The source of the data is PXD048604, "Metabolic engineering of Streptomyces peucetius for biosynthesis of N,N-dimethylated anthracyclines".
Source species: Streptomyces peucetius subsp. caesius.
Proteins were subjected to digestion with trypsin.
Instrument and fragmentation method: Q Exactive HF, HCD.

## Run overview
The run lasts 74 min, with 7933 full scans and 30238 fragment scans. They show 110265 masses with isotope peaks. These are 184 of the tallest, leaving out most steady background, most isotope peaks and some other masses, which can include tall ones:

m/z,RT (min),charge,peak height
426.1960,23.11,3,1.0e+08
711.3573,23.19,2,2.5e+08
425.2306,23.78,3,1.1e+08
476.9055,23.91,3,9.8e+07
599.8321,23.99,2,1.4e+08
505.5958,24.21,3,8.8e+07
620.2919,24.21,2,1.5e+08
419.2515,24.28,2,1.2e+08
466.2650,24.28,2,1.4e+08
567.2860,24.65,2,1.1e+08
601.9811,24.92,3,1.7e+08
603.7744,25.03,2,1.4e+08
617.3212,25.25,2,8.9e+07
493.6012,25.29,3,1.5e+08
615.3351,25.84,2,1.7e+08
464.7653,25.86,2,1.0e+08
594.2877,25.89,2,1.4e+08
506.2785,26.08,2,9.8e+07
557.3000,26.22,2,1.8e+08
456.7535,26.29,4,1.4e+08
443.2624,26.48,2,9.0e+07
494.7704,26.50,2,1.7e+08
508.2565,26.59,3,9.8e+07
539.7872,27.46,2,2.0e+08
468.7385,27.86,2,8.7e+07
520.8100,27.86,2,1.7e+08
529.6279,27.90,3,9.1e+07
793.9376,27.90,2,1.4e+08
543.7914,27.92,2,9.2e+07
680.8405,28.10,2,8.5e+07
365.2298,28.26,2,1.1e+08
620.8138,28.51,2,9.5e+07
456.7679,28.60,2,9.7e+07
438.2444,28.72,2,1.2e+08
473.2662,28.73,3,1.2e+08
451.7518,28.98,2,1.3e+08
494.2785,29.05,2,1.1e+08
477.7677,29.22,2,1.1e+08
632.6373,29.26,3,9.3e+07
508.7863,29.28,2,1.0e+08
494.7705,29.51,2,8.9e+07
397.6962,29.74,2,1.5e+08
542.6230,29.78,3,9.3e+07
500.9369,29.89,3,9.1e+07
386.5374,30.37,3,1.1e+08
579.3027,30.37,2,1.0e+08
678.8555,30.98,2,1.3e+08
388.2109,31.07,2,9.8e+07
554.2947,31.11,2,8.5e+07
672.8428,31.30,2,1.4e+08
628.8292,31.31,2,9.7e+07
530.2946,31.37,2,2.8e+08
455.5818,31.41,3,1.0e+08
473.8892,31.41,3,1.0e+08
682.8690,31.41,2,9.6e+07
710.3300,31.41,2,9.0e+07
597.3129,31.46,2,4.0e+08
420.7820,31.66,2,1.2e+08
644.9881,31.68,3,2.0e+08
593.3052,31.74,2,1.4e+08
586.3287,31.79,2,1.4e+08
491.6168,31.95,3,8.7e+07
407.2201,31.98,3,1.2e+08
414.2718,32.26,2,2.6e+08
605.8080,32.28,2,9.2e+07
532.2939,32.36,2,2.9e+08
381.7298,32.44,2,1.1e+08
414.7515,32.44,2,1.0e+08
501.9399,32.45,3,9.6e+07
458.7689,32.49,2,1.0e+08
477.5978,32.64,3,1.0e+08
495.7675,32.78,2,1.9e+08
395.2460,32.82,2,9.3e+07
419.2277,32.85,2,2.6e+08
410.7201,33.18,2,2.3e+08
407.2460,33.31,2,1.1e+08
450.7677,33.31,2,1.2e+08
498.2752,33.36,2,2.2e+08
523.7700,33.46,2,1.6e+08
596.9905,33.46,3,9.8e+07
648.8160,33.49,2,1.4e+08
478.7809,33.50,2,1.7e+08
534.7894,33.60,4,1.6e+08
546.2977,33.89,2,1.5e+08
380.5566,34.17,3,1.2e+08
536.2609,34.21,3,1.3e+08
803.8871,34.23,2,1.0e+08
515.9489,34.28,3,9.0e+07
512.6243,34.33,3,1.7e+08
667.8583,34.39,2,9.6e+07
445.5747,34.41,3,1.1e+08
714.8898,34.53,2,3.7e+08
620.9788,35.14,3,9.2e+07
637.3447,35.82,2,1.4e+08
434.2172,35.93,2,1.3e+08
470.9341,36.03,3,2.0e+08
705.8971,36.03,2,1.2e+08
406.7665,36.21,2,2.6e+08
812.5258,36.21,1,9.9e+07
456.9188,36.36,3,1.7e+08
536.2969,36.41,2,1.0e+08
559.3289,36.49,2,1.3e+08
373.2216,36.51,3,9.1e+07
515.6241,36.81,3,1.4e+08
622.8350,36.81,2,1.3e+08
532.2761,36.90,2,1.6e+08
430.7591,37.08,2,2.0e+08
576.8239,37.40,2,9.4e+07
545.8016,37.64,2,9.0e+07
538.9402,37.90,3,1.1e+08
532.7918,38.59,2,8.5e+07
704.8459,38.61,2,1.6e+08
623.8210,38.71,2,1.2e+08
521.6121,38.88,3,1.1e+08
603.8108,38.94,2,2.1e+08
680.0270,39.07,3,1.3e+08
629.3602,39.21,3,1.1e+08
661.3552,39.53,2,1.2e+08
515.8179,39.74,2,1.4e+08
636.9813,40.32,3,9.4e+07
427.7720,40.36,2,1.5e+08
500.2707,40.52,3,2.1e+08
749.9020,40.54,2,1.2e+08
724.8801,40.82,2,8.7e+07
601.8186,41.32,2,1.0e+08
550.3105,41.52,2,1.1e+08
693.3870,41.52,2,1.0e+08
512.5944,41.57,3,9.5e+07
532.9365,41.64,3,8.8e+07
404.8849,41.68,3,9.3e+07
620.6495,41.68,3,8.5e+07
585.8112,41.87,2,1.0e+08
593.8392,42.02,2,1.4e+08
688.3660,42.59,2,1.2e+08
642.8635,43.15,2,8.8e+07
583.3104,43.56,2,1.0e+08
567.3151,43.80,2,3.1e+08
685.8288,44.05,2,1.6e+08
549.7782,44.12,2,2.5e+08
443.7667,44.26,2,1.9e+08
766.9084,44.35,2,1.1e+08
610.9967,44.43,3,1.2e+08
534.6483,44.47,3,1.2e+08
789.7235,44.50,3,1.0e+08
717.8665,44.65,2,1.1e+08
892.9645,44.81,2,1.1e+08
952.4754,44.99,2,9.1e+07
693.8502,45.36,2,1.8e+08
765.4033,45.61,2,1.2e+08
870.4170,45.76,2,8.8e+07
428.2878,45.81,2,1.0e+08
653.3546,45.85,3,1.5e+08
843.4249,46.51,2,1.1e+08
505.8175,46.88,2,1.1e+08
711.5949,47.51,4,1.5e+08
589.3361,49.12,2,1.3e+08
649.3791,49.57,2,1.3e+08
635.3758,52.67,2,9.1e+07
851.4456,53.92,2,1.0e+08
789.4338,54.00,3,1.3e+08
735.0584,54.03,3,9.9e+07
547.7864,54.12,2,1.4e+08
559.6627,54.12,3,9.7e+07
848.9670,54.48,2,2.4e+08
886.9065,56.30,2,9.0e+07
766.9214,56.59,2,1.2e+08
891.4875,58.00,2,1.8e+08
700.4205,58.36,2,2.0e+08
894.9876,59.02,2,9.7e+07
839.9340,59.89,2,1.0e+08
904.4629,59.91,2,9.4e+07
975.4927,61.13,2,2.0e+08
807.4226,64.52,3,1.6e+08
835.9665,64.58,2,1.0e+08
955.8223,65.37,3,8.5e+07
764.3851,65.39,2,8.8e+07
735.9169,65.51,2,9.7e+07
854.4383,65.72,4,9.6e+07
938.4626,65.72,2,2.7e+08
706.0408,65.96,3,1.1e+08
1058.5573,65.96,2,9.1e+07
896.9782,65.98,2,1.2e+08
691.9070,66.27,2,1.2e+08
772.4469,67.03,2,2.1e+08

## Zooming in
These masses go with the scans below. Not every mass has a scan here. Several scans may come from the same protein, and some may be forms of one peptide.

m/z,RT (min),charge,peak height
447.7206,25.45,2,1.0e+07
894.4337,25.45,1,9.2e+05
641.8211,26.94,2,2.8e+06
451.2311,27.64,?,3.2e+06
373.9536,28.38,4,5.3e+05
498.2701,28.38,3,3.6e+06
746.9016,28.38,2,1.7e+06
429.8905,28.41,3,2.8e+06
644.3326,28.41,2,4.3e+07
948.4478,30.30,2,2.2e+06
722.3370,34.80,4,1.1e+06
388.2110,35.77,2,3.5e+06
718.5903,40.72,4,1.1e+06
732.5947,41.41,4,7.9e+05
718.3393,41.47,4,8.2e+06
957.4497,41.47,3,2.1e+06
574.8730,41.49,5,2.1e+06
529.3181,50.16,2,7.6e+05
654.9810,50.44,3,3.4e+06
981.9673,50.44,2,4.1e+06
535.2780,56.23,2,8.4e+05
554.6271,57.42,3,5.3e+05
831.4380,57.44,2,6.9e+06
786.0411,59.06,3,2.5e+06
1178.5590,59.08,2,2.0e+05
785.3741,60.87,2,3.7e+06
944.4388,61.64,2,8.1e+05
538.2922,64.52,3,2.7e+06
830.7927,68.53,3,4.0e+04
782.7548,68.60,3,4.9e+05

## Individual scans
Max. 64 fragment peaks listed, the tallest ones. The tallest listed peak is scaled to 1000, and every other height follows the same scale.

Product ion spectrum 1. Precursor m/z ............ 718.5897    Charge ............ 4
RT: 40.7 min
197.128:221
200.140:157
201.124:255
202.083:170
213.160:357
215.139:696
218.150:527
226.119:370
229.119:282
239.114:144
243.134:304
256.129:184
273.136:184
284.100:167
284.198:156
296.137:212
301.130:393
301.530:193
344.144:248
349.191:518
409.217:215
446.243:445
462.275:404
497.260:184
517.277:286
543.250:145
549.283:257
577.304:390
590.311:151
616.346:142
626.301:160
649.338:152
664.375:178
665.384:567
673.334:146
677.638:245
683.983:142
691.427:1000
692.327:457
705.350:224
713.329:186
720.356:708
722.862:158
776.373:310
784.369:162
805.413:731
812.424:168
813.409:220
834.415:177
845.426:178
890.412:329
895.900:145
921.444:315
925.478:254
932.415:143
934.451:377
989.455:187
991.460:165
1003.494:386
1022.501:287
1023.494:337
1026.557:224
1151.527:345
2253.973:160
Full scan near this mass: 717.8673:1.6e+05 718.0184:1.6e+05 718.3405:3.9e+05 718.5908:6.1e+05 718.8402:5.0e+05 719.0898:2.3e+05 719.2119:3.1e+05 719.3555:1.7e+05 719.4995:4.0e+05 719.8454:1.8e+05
Match: ELYHTSAESNN(deam)GRFSNKEIDDLMAK selected as M+1
P(correct): 0.75
Other candidates: ELYHTSAESN(deam)NGRFSNKEIDDLMAK selected as M+1 (confidence 0.10); none of these (confidence 0.15)
Fragment matches for the first candidate:
y2-H2O+: 200.140
y2-NH3+: 201.124
a2+: 215.139
y2+: 218.150
b2+: 243.134
int. IDD: 344.144
y3+: 349.191
y4+: 462.275
b4+: 543.250
y5+: 577.304
b5-H2O+: 626.301
y6+: 692.327
b6-H2O+: 713.329
b7-H2O+: 784.369
y7+: 805.413
b16-H2O++: 895.900
y8+: 934.451

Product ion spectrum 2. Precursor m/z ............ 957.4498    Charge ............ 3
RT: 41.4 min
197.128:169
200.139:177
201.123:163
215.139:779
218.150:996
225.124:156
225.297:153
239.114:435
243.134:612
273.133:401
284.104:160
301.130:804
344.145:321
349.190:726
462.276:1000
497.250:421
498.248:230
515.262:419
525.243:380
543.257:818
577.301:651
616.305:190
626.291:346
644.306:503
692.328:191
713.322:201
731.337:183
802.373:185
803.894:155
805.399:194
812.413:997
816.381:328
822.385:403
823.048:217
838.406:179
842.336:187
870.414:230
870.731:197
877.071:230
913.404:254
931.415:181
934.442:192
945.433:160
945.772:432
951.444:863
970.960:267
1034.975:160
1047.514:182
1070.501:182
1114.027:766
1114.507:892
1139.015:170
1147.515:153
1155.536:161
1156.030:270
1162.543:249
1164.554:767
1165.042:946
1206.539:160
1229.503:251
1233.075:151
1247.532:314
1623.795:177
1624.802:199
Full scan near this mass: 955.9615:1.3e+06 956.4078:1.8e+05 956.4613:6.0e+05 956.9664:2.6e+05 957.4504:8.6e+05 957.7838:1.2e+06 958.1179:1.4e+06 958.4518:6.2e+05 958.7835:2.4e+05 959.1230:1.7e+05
Match: ELYHTSAESNN(deam)GRFSNKEIDDLMAK
P(correct): 0.98
Fragment matches:
y2-H2O+: 200.139
y2-NH3+: 201.123
a2+: 215.139
y2+: 218.150
b2-H2O+: 225.124
int. HT: 239.114
b2+: 243.134
int. YH-CO: 273.133
int. YH: 301.130
int. IDD: 344.145
y3+: 349.190
y4+: 462.276
a4+: 515.262
b4-H2O+: 525.243
b4+: 543.257
y5+: 577.301
a5+: 616.305
b5-H2O+: 626.291
b5+: 644.306
y6+: 692.328
b6-H2O+: 713.322
b6+: 731.337
b7+: 802.373
y14-NH3++: 803.894
y14++: 812.413
y22+++: 822.385
b8-H2O+: 913.404
b8+: 931.415
y8+: 934.442
parent-H2O+++: 951.444
y18++: 1034.975
y19++: 1070.501
y20++: 1114.027
b20-NH3++: 1139.015
b20++: 1147.515
y21-H2O++: 1155.536
y21-NH3++: 1156.030
y21++: 1164.554
b11-H2O+: 1229.503
y22++: 1233.075
b11+: 1247.532
y14+: 1623.795
y14+ M+1: 1624.802

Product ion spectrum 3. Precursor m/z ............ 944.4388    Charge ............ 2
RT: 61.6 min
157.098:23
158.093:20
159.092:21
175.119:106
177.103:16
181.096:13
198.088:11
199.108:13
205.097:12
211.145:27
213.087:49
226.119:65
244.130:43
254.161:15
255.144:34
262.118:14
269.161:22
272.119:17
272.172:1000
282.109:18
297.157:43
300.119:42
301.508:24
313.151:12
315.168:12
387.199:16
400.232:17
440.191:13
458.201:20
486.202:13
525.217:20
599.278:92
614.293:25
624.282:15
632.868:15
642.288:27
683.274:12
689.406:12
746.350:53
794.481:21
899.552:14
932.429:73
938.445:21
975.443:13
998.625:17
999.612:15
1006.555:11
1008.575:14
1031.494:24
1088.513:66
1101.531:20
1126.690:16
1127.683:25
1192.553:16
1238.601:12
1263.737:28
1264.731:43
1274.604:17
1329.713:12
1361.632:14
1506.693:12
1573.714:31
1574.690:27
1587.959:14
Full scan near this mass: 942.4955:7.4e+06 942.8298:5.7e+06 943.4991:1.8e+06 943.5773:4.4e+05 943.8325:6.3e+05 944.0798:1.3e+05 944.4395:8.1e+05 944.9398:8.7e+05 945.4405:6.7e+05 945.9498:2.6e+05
Match: VGSAPDSWGVWFPDDPR
P(correct): 0.99
Fragment matches:
b2+: 157.098
y1-NH3+: 158.093
immonium W: 159.092
y1+: 175.119
int. PD: 213.087
b3-H2O+: 226.119
b3+: 244.130
y2-H2O+: 254.161
y2-NH3+: 255.144
y2+: 272.172
int. PDS-H2O: 282.109
b4-H2O+: 297.157
int. PDS: 300.119
int. GSAP: 313.151
b4+: 315.168
y3+: 387.199
int. PDSW: 486.202
y5+: 599.278
int. PDSWGV: 642.288
y6+: 746.350
y7+: 932.429
b10-H2O+: 938.445
y8+: 1031.494
y9+: 1088.513
y10+: 1274.604
y11+: 1361.632
y13+: 1573.714

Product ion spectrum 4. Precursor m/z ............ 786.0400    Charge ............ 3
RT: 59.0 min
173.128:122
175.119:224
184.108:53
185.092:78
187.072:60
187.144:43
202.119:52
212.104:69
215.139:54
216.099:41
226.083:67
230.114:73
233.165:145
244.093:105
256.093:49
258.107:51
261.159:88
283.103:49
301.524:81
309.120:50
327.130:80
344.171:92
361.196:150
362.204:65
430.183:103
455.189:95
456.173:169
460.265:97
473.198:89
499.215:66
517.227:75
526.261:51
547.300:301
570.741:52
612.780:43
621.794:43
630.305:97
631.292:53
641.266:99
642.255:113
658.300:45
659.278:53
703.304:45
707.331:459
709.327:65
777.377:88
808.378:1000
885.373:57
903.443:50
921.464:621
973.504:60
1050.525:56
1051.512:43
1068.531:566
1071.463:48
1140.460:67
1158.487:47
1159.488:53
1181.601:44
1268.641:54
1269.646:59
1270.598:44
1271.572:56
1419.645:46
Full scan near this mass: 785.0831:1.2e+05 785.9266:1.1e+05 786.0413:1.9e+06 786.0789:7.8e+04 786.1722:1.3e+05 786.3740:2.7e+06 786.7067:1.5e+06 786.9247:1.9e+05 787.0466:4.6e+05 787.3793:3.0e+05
Match: QTNEWKDGESLFLTC(cam)SVWR
P(correct): 0.99
Fragment matches:
y1+: 175.119
int. GE: 187.072
int. LT-CO: 187.144
a2+: 202.119
b2-H2O+: 212.104
int. LT: 215.139
int. TN: 216.099
int. NE-H2O: 226.083
b2+: 230.114
int. LF-CO: 233.165
int. NE: 244.093
int. LF: 261.159
b3-NH3+: 327.130
y2-NH3+: 344.171
y2+: 361.196
b4-H2O+: 455.189
b4-NH3+: 456.173
y3+: 460.265
b4+: 473.198
y8-NH3++: 526.261
y4+: 547.300
b5-H2O+: 641.266
b5-NH3+: 642.255
b5+: 659.278
y5+: 707.331
b12-H2O++: 709.327
y6+: 808.378
b7-NH3+: 885.373
y7-H2O+: 903.443
y7+: 921.464
y8-H2O+: 1050.525
y8-NH3+: 1051.512
y8+: 1068.531
y9+: 1181.601
y10+: 1268.641
y10+ M+1: 1269.646

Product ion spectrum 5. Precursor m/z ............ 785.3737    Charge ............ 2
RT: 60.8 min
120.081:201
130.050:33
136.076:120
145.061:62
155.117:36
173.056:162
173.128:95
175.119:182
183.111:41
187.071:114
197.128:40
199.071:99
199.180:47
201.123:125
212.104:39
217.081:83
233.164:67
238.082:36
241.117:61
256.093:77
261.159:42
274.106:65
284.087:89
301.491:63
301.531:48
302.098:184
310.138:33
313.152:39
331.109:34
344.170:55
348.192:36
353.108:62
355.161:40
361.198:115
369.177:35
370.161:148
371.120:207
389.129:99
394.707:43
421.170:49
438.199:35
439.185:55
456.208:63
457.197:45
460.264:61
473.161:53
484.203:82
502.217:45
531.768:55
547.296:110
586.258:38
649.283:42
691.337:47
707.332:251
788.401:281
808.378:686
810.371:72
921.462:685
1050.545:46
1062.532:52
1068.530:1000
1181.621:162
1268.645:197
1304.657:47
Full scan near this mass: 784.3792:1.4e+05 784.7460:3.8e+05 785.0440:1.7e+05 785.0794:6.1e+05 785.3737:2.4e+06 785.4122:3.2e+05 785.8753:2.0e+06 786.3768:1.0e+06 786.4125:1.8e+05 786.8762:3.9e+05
Compared with scan 4, this peptide measures about 786.37 Da lighter. Shared peaks include that scan's y3+, y4+, y5+, y6+, y7+, y8+, y9+ and y10+.
Match: DGESLFLTC(cam)SVWR
P(correct): 0.99
Fragment matches:
immonium F: 120.081
a2+: 145.061
b2+: 173.056
int. SL-CO: 173.128
y1+: 175.119
int. SL-H2O: 183.111
int. GE: 187.071
int. ES-H2O: 199.071
int. SL: 201.123
int. ES: 217.081
int. LF-CO: 233.164
int. LF: 261.159
a3+: 274.106
b3-H2O+: 284.087
b3+: 302.098
y2-NH3+: 344.170
int. SLF: 348.192
y2+: 361.198
b4-H2O+: 371.120
b4+: 389.129
y3+: 460.264
b5-H2O+: 484.203
b5+: 502.217
y4+: 547.296
b6+: 649.283
y5+: 707.332
y6+: 808.378
y7+: 921.462
y8+: 1068.530
y9+: 1181.621
y10+: 1268.645

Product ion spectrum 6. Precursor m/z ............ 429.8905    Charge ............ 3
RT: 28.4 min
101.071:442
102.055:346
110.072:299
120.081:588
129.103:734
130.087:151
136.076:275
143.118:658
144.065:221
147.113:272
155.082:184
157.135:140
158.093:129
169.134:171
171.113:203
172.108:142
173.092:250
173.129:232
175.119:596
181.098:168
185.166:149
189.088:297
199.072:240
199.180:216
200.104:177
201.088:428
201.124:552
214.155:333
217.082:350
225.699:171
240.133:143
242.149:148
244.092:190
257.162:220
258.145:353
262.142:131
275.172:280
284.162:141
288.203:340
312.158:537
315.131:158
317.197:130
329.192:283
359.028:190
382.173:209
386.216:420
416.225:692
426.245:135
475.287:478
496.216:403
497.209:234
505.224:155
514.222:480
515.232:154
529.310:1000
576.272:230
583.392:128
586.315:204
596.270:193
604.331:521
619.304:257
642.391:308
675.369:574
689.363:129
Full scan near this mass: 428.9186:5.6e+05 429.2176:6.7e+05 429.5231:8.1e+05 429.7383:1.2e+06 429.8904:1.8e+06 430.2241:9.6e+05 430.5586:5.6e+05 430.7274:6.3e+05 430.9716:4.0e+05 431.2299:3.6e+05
Match: QAAENVAESLQK
P(correct): 0.99
Fragment matches:
a1+: 101.071
immonium E: 102.055
y1-H2O+: 129.103
y1-NH3+: 130.087
y1+: 147.113
a2+: 172.108
b2+: 200.104
y2-H2O+: 257.162
y2-NH3+: 258.145
y2+: 275.172
int. AEN: 315.131
b4-H2O+: 382.173
y4+: 475.287
b5-H2O+: 496.216
b5+: 514.222
y5-H2O+: 586.315
b6-NH3+: 596.270
y5+: 604.331
y6+: 675.369

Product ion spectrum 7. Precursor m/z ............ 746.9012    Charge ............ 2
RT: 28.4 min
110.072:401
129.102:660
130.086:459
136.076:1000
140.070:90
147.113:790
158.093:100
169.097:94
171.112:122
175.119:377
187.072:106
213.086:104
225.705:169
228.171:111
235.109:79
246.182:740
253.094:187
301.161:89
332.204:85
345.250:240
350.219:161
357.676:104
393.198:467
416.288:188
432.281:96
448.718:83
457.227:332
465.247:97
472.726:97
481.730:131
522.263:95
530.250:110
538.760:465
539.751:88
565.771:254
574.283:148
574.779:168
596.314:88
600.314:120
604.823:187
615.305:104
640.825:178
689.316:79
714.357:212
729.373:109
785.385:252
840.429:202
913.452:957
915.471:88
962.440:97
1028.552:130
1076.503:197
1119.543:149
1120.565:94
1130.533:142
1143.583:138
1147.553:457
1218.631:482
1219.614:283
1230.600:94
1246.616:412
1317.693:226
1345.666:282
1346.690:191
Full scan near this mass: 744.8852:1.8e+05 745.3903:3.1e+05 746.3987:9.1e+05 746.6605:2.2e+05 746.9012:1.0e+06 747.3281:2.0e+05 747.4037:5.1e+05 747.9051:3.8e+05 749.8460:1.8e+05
Match: VLHDHGMTAVSVVK
P(correct): 0.99
Fragment matches:
immonium H: 110.072
y1-H2O+: 129.102
y1-NH3+: 130.086
y1+: 147.113
y2-H2O+: 228.171
y2+: 246.182
y3+: 345.250
b3+: 350.219
y4+: 432.281
b4+: 465.247
b9-H2O++: 472.726
b9++: 481.730
b10-H2O++: 522.263
b11-H2O++: 565.771
b11++: 574.779
b12-H2O++: 615.305
y12++: 640.825
y10+: 1028.552
b11-H2O+: 1130.533
y11+: 1143.583
b13+: 1346.690

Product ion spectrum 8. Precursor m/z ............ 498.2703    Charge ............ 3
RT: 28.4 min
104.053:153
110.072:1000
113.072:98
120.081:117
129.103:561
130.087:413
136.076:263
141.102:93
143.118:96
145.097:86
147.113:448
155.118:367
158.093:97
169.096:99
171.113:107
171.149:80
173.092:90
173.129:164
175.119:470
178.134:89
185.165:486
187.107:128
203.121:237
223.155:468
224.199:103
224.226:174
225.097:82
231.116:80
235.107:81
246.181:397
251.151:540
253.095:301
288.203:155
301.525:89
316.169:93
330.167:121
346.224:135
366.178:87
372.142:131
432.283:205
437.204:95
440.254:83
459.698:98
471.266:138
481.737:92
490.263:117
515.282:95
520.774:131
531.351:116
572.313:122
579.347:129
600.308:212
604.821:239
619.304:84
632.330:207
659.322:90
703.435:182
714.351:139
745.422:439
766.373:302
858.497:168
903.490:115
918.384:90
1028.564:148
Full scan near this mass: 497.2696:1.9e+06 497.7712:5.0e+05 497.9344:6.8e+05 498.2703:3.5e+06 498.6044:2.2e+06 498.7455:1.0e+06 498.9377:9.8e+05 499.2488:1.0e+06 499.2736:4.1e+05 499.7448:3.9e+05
Same neutral mass as scan 7, at another charge and at about the same time. The peaks in common include scan 7's y1+, y2+, y4+ and y10+.
Match: VLHDHGMTAVSVVK
P(correct): 0.99
Fragment matches:
immonium M: 104.053
immonium H: 110.072
y1-H2O+: 129.103
y1-NH3+: 130.087
y1+: 147.113
y3++: 173.129
a2+: 185.165
y2+: 246.181
b6++: 330.167
int. LHD: 366.178
y4+: 432.283
b8-H2O++: 437.204
y5+: 531.351
b6+: 659.322
y7+: 703.435
y10+: 1028.564

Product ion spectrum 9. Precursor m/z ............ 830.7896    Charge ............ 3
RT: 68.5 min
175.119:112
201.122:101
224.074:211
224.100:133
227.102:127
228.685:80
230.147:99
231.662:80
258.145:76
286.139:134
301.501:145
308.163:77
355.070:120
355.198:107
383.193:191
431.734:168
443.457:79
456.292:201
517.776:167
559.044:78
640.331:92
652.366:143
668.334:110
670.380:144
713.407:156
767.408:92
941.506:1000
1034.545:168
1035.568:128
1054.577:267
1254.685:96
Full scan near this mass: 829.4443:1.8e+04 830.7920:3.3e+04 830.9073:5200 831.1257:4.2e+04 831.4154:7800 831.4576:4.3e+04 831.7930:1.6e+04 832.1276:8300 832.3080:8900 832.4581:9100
Match: DGLPEGVPSVTLATVLPMAWPALR
P(correct): 0.90
Fragment matches:
y1+: 175.119
int. VT: 201.122
int. PE: 227.102
a3+: 258.145
b3+: 286.139
a4+: 355.198
b4+: 383.193
y4+: 456.292
a7+: 640.331
b7+: 668.334
y6+: 713.407
y8+: 941.506
y9+: 1054.577
y11+: 1254.685

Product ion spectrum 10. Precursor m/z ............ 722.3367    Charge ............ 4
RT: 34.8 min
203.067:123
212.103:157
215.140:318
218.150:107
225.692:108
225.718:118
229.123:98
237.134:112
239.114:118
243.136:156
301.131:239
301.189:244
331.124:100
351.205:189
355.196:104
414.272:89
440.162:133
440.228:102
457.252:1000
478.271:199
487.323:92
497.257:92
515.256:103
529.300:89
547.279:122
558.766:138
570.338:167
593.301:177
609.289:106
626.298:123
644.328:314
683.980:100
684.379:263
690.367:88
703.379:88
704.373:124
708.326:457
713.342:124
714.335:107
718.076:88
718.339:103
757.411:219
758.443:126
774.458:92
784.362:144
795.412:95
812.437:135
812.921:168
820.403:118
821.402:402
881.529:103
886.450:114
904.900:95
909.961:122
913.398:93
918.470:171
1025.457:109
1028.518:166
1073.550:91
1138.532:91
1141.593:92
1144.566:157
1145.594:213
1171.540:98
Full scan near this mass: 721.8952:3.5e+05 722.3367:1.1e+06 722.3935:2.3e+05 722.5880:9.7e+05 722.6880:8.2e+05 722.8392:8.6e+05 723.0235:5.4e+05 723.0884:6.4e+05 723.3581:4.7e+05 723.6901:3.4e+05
Relative to scan 2, the neutral mass is about 15.99 Da heavier. Shared peaks include that scan's b2+ and y2+. Shifted by that mass, divided by the ion's charge: scan 2's y4+ to 478.271, y5+ to 593.301, y6+ to 708.326, y14++ to 820.403.
Match: ELYHTSAESNN(deam)GRFSNKEIDDLM(ox)AK
P(correct): 0.70
Other candidates: ELYHTSAESN(deam)NGRFSNKEIDDLM(ox)AK (confidence 0.10); ELYHTSAESNNGRFSN(deam)KEIDDLM(ox)AK (confidence 0.05)
Fragment matches for the first candidate:
a2+: 215.140
y2+: 218.150
b2+: 243.136
y3-CH4SO+: 301.189
int. ESN: 331.124
y4-CH4SO+: 414.272
y4+: 478.271
y5-CH4SO+: 529.300
y14+++: 547.279
y5+: 593.301
b5-H2O+: 626.298
y6-CH4SO+: 644.328
y6+: 708.326
parent-NH3++++: 718.076
y7-CH4SO+: 757.411
b7-H2O+: 784.362
y14++: 820.403
y7+: 821.402
y8-CH4SO+: 886.450
b16++: 904.900
b8-H2O+: 913.398
b20-H2O++: 1138.532

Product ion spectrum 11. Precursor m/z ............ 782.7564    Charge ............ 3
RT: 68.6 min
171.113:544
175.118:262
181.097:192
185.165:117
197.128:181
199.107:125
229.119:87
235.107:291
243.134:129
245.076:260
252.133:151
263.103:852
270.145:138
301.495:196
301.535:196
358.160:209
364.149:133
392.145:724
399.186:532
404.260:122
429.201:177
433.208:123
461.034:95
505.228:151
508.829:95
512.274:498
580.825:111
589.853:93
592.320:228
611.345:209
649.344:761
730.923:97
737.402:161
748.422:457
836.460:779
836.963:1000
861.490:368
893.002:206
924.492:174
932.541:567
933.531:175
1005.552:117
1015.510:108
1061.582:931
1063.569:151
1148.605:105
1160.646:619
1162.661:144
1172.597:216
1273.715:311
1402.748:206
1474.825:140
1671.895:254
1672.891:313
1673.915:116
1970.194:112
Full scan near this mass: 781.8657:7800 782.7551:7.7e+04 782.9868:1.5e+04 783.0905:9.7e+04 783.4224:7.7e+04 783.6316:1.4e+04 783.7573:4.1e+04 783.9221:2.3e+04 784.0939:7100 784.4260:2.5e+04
Match: AVFDELPTAELVEALVGGMTKR
P(correct): 0.99
Fragment matches:
b2+: 171.113
y1+: 175.118
int. PT-H2O: 181.097
int. PT: 199.107
int. VE: 229.119
int. FD-CO: 235.107
int. EL: 243.134
int. DE: 245.076
int. PTA-H2O: 252.133
int. FD: 263.103
int. PTA: 270.145
int. DEL: 358.160
int. FDE: 392.145
int. PTAE: 399.186
y3+: 404.260
b4+: 433.208
int. FDEL: 505.228
int. PTAEL: 512.274
y11++: 580.825
y5+: 592.320
y6+: 649.344
y14++: 737.402
y7+: 748.422
y16++: 836.460
y16++ M+1: 836.963
y8+: 861.490
y17++: 893.002
y9+: 932.541
y10+: 1061.582
y11+: 1160.646
y12+: 1273.715
y13+: 1402.748
y16+: 1671.895
y16+ M+1: 1672.891

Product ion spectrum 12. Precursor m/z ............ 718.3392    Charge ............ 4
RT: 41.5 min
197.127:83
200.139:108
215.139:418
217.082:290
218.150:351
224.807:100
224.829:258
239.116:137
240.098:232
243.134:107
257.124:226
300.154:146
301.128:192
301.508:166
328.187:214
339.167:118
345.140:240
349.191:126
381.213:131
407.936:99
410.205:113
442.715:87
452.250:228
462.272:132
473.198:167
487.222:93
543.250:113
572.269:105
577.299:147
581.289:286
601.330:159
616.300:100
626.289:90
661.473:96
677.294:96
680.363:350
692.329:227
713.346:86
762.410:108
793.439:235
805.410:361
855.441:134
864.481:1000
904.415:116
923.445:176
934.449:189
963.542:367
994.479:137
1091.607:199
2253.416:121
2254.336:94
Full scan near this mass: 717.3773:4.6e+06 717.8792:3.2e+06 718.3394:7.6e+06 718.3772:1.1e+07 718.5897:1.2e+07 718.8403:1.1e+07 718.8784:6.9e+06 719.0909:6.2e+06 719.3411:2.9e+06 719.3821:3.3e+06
Same neutral mass as scan 2, in a different charge state and at about the same time. The peaks in common include scan 2's b2+, b4+, y2+, y3+, y4+, y5+, y6+ and y8+.
Match: ELYHTSAESNN(deam)GRFSNKEIDDLMAK
P(correct): 0.55
Other candidates: ELYHTSAESNNGRFSN(deam)KEIDDLMAK (confidence 0.15); ELYHTSAESN(deam)NGRFSNKEIDDLMAK (confidence 0.15); none of these (confidence 0.15)
Fragment matches for the first candidate:
y2-H2O+: 200.139
a2+: 215.139
y2+: 218.150
b2+: 243.134
y3+: 349.191
y4+: 462.272
b4+: 543.250
y5+: 577.299
b5-H2O+: 626.289
y6+: 692.329
y7+: 805.410
y8+: 934.449

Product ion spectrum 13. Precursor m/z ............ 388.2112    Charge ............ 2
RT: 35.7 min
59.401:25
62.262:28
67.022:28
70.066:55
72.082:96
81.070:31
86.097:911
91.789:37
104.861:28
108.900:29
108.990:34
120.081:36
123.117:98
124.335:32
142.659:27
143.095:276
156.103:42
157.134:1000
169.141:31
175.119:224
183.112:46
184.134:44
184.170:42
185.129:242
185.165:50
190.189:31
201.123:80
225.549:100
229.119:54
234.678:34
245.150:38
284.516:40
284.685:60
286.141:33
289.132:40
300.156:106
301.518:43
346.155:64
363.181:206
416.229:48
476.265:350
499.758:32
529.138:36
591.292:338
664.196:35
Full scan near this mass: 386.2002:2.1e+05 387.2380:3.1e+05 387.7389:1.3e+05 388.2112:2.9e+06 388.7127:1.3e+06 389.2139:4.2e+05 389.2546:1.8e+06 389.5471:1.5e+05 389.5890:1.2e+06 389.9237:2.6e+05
Match: ALDLGMR
P(correct): 0.85
Other candidates: none of these (confidence 0.15)
Fragment matches:
immonium L/I: 86.097
a2+: 157.134
y1+: 175.119
b2+: 185.129
int. LD-CO: 201.123
int. LD: 229.119
int. DLG: 286.141
y2-NH3+: 289.132
b3+: 300.156
y3-NH3+: 346.155
y3+: 363.181
y4+: 476.265
y5+: 591.292

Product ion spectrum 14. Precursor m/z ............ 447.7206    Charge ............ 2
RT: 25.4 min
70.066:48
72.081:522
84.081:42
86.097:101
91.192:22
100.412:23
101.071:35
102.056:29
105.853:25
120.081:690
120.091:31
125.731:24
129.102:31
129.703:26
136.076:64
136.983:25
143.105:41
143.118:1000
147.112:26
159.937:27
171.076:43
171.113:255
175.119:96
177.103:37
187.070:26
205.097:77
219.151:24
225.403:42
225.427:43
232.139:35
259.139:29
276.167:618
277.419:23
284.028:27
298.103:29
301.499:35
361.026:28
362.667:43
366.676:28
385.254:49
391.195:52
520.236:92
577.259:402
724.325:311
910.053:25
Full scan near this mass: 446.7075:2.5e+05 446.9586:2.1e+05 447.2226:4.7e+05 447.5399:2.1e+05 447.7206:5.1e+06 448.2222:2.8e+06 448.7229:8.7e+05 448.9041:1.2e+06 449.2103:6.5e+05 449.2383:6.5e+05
Match: AVFGEDTR
P(correct): 0.99
Fragment matches:
immonium V: 72.081
immonium E: 102.056
immonium F: 120.081
a2+: 143.118
b2+: 171.113
y1+: 175.119
int. FG-CO: 177.103
int. GE: 187.070
int. FG: 205.097
y2-NH3+: 259.139
y2+: 276.167
y6++: 362.667
y3+: 391.195
y4+: 520.236
y5+: 577.259
y6+: 724.325

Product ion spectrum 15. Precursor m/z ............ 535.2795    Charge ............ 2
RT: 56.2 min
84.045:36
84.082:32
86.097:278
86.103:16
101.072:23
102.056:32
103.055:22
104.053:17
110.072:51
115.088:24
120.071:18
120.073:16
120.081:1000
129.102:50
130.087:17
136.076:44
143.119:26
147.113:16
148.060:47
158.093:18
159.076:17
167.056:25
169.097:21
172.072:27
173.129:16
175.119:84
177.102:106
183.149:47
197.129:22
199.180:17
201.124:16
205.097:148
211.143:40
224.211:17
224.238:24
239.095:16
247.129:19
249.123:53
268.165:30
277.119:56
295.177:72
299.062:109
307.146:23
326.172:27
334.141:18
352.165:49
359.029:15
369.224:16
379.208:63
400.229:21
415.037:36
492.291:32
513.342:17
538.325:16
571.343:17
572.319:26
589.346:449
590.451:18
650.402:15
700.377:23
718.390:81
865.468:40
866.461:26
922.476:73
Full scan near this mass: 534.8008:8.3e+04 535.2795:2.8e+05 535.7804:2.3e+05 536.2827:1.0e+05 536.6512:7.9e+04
Match: FGFEPIGFR
P(correct): 0.99
Fragment matches:
immonium E-H2O: 84.045
immonium L/I: 86.097
immonium E: 102.056
immonium F: 120.081
y1-NH3+: 158.093
y1+: 175.119
a2+: 177.102
int. PI-CO: 183.149
b2+: 205.097
int. PI: 211.143
int. FE-CO: 249.123
int. PIG: 268.165
int. FE: 277.119
y5++: 295.177
int. GFE: 334.141
b3+: 352.165
y3+: 379.208
y4+: 492.291
y5-NH3+: 572.319
y5+: 589.346
y6-H2O+: 700.377
y6+: 718.390
y7+: 865.468
y8+: 922.476

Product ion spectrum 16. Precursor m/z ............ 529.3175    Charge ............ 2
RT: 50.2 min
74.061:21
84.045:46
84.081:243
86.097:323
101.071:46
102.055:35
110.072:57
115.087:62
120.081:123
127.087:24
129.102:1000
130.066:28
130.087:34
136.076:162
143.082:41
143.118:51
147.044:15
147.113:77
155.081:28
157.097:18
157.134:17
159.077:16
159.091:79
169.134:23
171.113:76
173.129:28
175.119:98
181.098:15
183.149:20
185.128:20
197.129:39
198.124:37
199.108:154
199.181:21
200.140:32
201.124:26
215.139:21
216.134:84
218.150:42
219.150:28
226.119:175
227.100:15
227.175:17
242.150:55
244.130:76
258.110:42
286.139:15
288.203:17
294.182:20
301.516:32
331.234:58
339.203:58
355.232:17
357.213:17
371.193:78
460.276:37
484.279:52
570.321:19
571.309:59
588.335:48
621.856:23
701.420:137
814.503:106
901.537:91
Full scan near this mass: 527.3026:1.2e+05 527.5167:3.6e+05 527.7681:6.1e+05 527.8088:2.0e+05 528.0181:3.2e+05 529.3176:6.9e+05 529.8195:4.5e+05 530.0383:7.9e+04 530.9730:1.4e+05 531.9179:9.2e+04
Match: (cam)-VSILQEIAK
P(correct): 0.90
Fragment matches:
immonium E-H2O: 84.045
immonium K-NH3: 84.081
immonium L/I: 86.097
immonium Q: 101.071
immonium E: 102.055
a1+: 129.102
y1-NH3+: 130.087
y1+: 147.113
b1+: 157.097
int. IA-CO: 157.134
int. IA: 185.128
int. IL-CO: 199.181
y2-H2O+: 200.140
y2-NH3+: 201.124
a2+: 216.134
y2+: 218.150
b2-H2O+: 226.119
int. IL: 227.175
int. LQ: 242.150
b2+: 244.130
int. QE: 258.110
y3+: 331.234
b3-H2O+: 339.203
int. ILQ: 355.232
b3+: 357.213
int. LQE: 371.193
y4+: 460.276
int. ILQE: 484.279
y5-H2O+: 570.321
y5-NH3+: 571.309
y5+: 588.335
y6+: 701.420
y7+: 814.503
y8+: 901.537

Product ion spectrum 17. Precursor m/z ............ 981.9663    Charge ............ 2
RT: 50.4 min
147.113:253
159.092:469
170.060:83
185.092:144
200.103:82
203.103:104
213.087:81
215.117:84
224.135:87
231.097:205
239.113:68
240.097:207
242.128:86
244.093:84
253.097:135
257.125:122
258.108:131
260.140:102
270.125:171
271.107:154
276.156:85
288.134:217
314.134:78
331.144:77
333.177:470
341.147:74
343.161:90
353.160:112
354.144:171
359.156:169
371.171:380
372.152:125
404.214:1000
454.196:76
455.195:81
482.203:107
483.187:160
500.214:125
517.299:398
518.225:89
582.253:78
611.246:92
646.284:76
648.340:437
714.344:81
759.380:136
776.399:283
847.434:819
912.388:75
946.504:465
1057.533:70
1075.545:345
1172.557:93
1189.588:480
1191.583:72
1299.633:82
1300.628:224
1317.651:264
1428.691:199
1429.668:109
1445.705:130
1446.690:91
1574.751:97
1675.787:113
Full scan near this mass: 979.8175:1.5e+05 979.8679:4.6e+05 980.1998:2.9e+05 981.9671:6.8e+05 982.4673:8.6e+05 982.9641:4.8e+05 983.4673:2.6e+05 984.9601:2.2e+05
Match: WTTEQQNEVAQMIAGEK
P(correct): 0.99
Fragment matches:
y1+: 147.113
immonium W: 159.092
int. TT-H2O: 185.092
int. AQ: 200.103
int. TT: 203.103
int. TE-H2O: 213.087
int. TE: 231.097
int. EQ-H2O: 240.097
int. NE: 244.093
int. QQ: 257.125
int. EQ: 258.108
a2+: 260.140
b2-H2O+: 270.125
y2+: 276.156
b2+: 288.134
int. AQM: 331.144
y3+: 333.177
int. TEQ-H2O: 341.147
int. NEV: 343.161
int. QNE-H2O: 354.144
int. TEQ: 359.156
b3-H2O+: 371.171
int. QNE: 372.152
y4+: 404.214
b4-H2O+: 500.214
y5+: 517.299
b4+: 518.225
b5+: 646.284
y6+: 648.340
y7+: 776.399
y8+: 847.434
y9+: 946.504
y10-H2O+: 1057.533
y10+: 1075.545
y11-NH3+: 1172.557
y11+: 1189.588
y12-H2O+: 1299.633
y12-NH3+: 1300.628
y12+: 1317.651
y13-NH3+: 1428.691
y13+: 1445.705
y14+: 1574.751
y15+: 1675.787

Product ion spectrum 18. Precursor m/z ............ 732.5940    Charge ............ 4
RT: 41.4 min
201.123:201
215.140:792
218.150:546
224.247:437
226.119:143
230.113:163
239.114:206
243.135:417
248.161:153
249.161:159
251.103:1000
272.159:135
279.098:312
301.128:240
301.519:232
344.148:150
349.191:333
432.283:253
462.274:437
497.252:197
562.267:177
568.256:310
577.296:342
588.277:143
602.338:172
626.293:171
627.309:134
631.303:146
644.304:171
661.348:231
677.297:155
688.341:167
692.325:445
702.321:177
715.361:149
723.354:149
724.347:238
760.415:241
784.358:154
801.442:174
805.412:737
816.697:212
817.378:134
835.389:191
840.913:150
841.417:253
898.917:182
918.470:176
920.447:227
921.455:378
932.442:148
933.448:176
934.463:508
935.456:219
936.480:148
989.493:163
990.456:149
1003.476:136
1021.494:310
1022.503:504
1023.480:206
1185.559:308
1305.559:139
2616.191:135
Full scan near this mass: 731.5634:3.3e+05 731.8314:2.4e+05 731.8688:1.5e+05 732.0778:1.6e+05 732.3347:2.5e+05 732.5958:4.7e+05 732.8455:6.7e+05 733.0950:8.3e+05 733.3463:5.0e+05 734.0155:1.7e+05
Match: ELYHTSAESNNGRFSNK(cm)EIDDLMAK
P(correct): 0.35
Other candidates: none of these (confidence 0.65)
Fragment matches:
y2-NH3+: 201.123
a2+: 215.140
y2+: 218.150
b2+: 243.135
int. IDD: 344.148
y3+: 349.191
y4+: 462.274
y5+: 577.296
b5-H2O+: 626.293
b5+: 644.304
y6+: 692.325
b20+++: 784.358
y7+: 805.412
y14++: 841.417
y24+++: 933.448
y8+: 934.463
y17-NH3++: 990.456

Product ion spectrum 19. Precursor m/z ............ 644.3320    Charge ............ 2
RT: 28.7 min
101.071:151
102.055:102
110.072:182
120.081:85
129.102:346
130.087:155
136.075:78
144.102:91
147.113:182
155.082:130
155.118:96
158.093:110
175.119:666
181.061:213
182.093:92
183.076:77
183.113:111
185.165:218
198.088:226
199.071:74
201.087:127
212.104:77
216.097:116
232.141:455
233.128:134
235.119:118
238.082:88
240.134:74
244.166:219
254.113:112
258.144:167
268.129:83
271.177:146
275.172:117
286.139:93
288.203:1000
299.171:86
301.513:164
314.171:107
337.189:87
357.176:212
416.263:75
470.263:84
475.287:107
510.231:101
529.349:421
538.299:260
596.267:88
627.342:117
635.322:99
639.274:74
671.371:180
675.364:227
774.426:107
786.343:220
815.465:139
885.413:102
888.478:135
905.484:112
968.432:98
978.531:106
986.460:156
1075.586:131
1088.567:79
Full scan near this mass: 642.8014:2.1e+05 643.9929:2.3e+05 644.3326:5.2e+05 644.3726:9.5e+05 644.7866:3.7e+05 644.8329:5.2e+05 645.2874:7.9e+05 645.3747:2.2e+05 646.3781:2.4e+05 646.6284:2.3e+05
The same neutral mass as scan 6, at another charge and at about the same time. Recurring here: that scan's y1+, y2+, y4+ and y6+.
Match: QAAENVAESLQK
P(correct): 0.99
Fragment matches:
a1+: 101.071
immonium E: 102.055
y1-H2O+: 129.102
y1-NH3+: 130.087
y1+: 147.113
b2-H2O+: 182.093
b2-NH3+: 183.076
b3-NH3+: 254.113
y2-NH3+: 258.144
y2+: 275.172
y4+: 475.287
b6-NH3+: 596.267
parent-H2O++: 635.322
y6+: 675.364
y8+: 888.478
y10+: 1088.567

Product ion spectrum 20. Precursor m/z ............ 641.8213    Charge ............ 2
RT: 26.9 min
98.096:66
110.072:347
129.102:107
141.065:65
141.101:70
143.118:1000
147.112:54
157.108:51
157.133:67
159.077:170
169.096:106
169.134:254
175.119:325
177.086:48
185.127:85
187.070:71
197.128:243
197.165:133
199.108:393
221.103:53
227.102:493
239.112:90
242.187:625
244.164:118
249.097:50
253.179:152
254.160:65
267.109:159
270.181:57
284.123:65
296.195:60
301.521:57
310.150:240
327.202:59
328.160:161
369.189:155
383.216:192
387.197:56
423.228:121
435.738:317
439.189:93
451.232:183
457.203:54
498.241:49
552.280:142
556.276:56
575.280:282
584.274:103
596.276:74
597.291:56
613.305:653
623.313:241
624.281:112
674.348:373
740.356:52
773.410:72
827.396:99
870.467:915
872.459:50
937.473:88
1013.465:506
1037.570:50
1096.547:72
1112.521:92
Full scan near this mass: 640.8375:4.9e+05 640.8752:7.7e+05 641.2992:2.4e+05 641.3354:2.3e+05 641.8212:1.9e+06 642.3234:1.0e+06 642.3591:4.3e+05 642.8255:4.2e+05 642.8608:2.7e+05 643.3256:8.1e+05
Match: GEPEPVVSTPDR
P(correct): 0.99
Fragment matches:
y1-H2O+: 157.108
a2+: 159.077
y1+: 175.119
b2+: 187.070
b3+: 284.123
int. PVV: 296.195
y3-H2O+: 369.189
y3+: 387.197
y8++: 435.738
y5+: 575.280
y11++: 613.305
y6+: 674.348
y7+: 773.410
y8+: 870.467
y10+: 1096.547

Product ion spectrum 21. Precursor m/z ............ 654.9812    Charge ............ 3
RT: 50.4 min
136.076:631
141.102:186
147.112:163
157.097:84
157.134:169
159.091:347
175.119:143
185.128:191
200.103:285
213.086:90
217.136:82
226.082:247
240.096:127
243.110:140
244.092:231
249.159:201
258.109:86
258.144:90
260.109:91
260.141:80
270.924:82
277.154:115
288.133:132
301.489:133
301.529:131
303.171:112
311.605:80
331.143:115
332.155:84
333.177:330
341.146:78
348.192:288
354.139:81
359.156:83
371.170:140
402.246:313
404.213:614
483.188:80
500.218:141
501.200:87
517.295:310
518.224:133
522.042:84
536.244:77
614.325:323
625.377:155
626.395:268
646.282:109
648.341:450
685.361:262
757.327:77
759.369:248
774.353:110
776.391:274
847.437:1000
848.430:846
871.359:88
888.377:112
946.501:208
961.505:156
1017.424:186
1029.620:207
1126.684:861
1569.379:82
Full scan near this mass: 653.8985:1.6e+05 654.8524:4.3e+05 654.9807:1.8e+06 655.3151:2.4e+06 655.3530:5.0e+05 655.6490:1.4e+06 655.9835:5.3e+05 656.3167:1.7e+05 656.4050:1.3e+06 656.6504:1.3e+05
The same neutral mass as scan 17, in a different charge state and at about the same time. Recurring here: scan 17's y1+, y3+, y4+, y5+, y6+, y7+, y8+ and y9+.
Match: WTTEQQNEVAQMIAGEK
P(correct): 0.99
Fragment matches:
y1+: 147.112
immonium W: 159.091
int. AGE-H2O: 240.096
int. AGE: 258.109
y2-H2O+: 258.144
a2+: 260.141
b2+: 288.133
int. AQM: 331.143
y3+: 333.177
int. TEQ-H2O: 341.146
int. TEQ: 359.156
b3-H2O+: 371.170
y4+: 404.213
b4-H2O+: 500.218
y5+: 517.295
b4+: 518.224
b5+: 646.282
y6+: 648.341
y7-NH3+: 759.369
b6+: 774.353
y7+: 776.391
y8+: 847.437
b7-NH3+: 871.359
b7+: 888.377
y9+: 946.501
b8+: 1017.424

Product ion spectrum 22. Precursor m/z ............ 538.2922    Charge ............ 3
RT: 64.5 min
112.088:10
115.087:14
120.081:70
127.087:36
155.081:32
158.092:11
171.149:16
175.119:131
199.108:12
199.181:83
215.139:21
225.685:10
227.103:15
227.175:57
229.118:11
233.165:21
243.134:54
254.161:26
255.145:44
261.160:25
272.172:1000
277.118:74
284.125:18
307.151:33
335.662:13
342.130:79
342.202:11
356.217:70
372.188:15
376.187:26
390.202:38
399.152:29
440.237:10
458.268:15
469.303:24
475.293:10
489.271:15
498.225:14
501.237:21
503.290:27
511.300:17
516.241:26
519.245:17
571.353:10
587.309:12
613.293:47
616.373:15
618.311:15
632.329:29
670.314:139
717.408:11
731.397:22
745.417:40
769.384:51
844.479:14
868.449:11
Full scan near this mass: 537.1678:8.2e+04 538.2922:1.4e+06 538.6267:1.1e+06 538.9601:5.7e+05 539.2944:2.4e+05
Match: LLELFEVVGPEDPR
P(correct): 0.99
Fragment matches:
immonium R-NH3: 112.088
immonium F: 120.081
int. GP-CO: 127.087
int. GP: 155.081
y1-NH3+: 158.092
y1+: 175.119
int. PE-CO: 199.108
a2+: 199.181
int. LE-CO: 215.139
int. PE: 227.103
b2+: 227.175
int. EV: 229.118
int. LF-CO: 233.165
int. LE: 243.134
y2-H2O+: 254.161
y2-NH3+: 255.145
int. LF: 261.160
y2+: 272.172
int. FE: 277.118
int. GPE: 284.125
y5++: 307.151
y6++: 335.662
int. PED: 342.130
b3+: 356.217
y7-H2O++: 376.187
int. ELF: 390.202
int. GPED: 399.152
b4+: 469.303
int. LFEV: 489.271
y4-H2O+: 498.225
int. LELF: 503.290
y4+: 516.241
int. ELFE: 519.245
y5+: 613.293
b5+: 616.373
y6+: 670.314
b6+: 745.417
y7+: 769.384
b7+: 844.479
y8+: 868.449

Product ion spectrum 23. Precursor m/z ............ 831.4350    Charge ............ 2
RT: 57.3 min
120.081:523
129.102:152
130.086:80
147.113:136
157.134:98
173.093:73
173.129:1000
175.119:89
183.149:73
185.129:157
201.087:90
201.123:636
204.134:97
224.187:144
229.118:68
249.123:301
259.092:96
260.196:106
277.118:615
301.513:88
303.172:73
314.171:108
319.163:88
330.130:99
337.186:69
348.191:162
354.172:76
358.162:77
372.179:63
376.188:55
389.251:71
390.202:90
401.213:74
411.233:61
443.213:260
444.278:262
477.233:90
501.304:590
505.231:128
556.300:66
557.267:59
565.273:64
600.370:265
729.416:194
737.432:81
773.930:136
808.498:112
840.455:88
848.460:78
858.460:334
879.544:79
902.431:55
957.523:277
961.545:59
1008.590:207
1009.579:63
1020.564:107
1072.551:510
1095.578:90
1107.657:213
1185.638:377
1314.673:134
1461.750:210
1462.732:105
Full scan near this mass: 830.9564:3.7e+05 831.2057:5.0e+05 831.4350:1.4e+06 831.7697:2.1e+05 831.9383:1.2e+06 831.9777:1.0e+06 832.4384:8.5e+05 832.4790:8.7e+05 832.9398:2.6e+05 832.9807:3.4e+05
Match: TVFELDVEEVGPSLK
P(correct): 0.99
Fragment matches:
immonium F: 120.081
y1-H2O+: 129.102
y1-NH3+: 130.086
y1+: 147.113
a2+: 173.129
b2+: 201.123
int. LD: 229.118
int. FE-CO: 249.123
int. EE: 259.092
y2+: 260.196
int. FE: 277.118
b3+: 348.191
int. ELD: 358.162
int. VFE: 376.188
int. FEL: 390.202
y4+: 444.278
b4+: 477.233
y5+: 501.304
int. FELD: 505.231
y6+: 600.370
y7+: 729.416
y8-H2O+: 840.455
y8+: 858.460
y9+: 957.523
y10+: 1072.551
y11+: 1185.638
y12+: 1314.673
y13+: 1461.750
Probable co-eluting peptide: LAEEIVEAGAHVLAIK (2+, m/z 831.98): b2+ 185.129, b3+ 314.171, b4+ 443.213, b5+ 556.300, y8+ 808.498, y9+ 879.544, y11+ 1107.657

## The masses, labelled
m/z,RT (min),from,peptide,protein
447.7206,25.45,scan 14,AVFGEDTR,-
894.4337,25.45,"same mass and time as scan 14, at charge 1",AVFGEDTR,-
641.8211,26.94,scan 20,GEPEPVVSTPDR,-
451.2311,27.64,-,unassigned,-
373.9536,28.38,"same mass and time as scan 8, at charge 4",VLHDHGMTAVSVVK,-
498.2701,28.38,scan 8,VLHDHGMTAVSVVK,-
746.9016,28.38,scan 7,VLHDHGMTAVSVVK,-
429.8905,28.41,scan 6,QAAENVAESLQK,Single-stranded DNA-binding protein (A0ABY6I8T7)
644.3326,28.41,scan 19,QAAENVAESLQK,Single-stranded DNA-binding protein (A0ABY6I8T7)
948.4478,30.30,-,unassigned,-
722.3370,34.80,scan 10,ELYHTSAESNN(deam)GRFSNKEIDDLM(ox)AK (site uncertain),-
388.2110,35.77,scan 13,ALDLGMR,-
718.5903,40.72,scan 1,ELYHTSAESNN(deam)GRFSNKEIDDLMAK selected as M+1 (uncertain),-
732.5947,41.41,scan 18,ELYHTSAESNNGRFSNK(cm)EIDDLMAK (only a guess),-
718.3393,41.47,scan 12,ELYHTSAESNN(deam)GRFSNKEIDDLMAK (uncertain),-
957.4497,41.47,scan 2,ELYHTSAESNN(deam)GRFSNKEIDDLMAK,-
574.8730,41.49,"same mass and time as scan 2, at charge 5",ELYHTSAESNN(deam)GRFSNKEIDDLMAK,-
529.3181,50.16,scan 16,(cam)-VSILQEIAK,-
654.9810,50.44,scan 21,WTTEQQNEVAQMIAGEK,-
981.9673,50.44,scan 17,WTTEQQNEVAQMIAGEK,-
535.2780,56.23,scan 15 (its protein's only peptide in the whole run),FGFEPIGFR,rimI (rests on one peptide)
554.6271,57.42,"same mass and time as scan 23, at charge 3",TVFELDVEEVGPSLK,Single-stranded DNA-binding protein (A0ABY6I8T7)
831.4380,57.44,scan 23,TVFELDVEEVGPSLK,Single-stranded DNA-binding protein (A0ABY6I8T7)
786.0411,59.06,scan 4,QTNEWKDGESLFLTC(cam)SVWR,Single-stranded DNA-binding protein (A0ABY6I8T7)
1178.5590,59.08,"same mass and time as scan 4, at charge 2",QTNEWKDGESLFLTC(cam)SVWR,Single-stranded DNA-binding protein (A0ABY6I8T7)
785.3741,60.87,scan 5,DGESLFLTC(cam)SVWR,Single-stranded DNA-binding protein (A0ABY6I8T7)
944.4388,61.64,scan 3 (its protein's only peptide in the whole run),VGSAPDSWGVWFPDDPR,Sugar phosphate isomerase/epimerase (A0ABY6I5B6) (rests on one peptide)
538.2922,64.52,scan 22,LLELFEVVGPEDPR,-
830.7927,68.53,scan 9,DGLPEGVPSVTLATVLPMAWPALR,-
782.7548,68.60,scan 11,AVFDELPTAELVEALVGGMTKR,-

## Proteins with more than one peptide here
- Scans 4, 5, 6, 19 and 23: 4 peptides of Single-stranded DNA-binding protein (OGH68_18500, A0ABY6I8T7). These scans cover residues 43-73 and 97-111 of its 193 residues.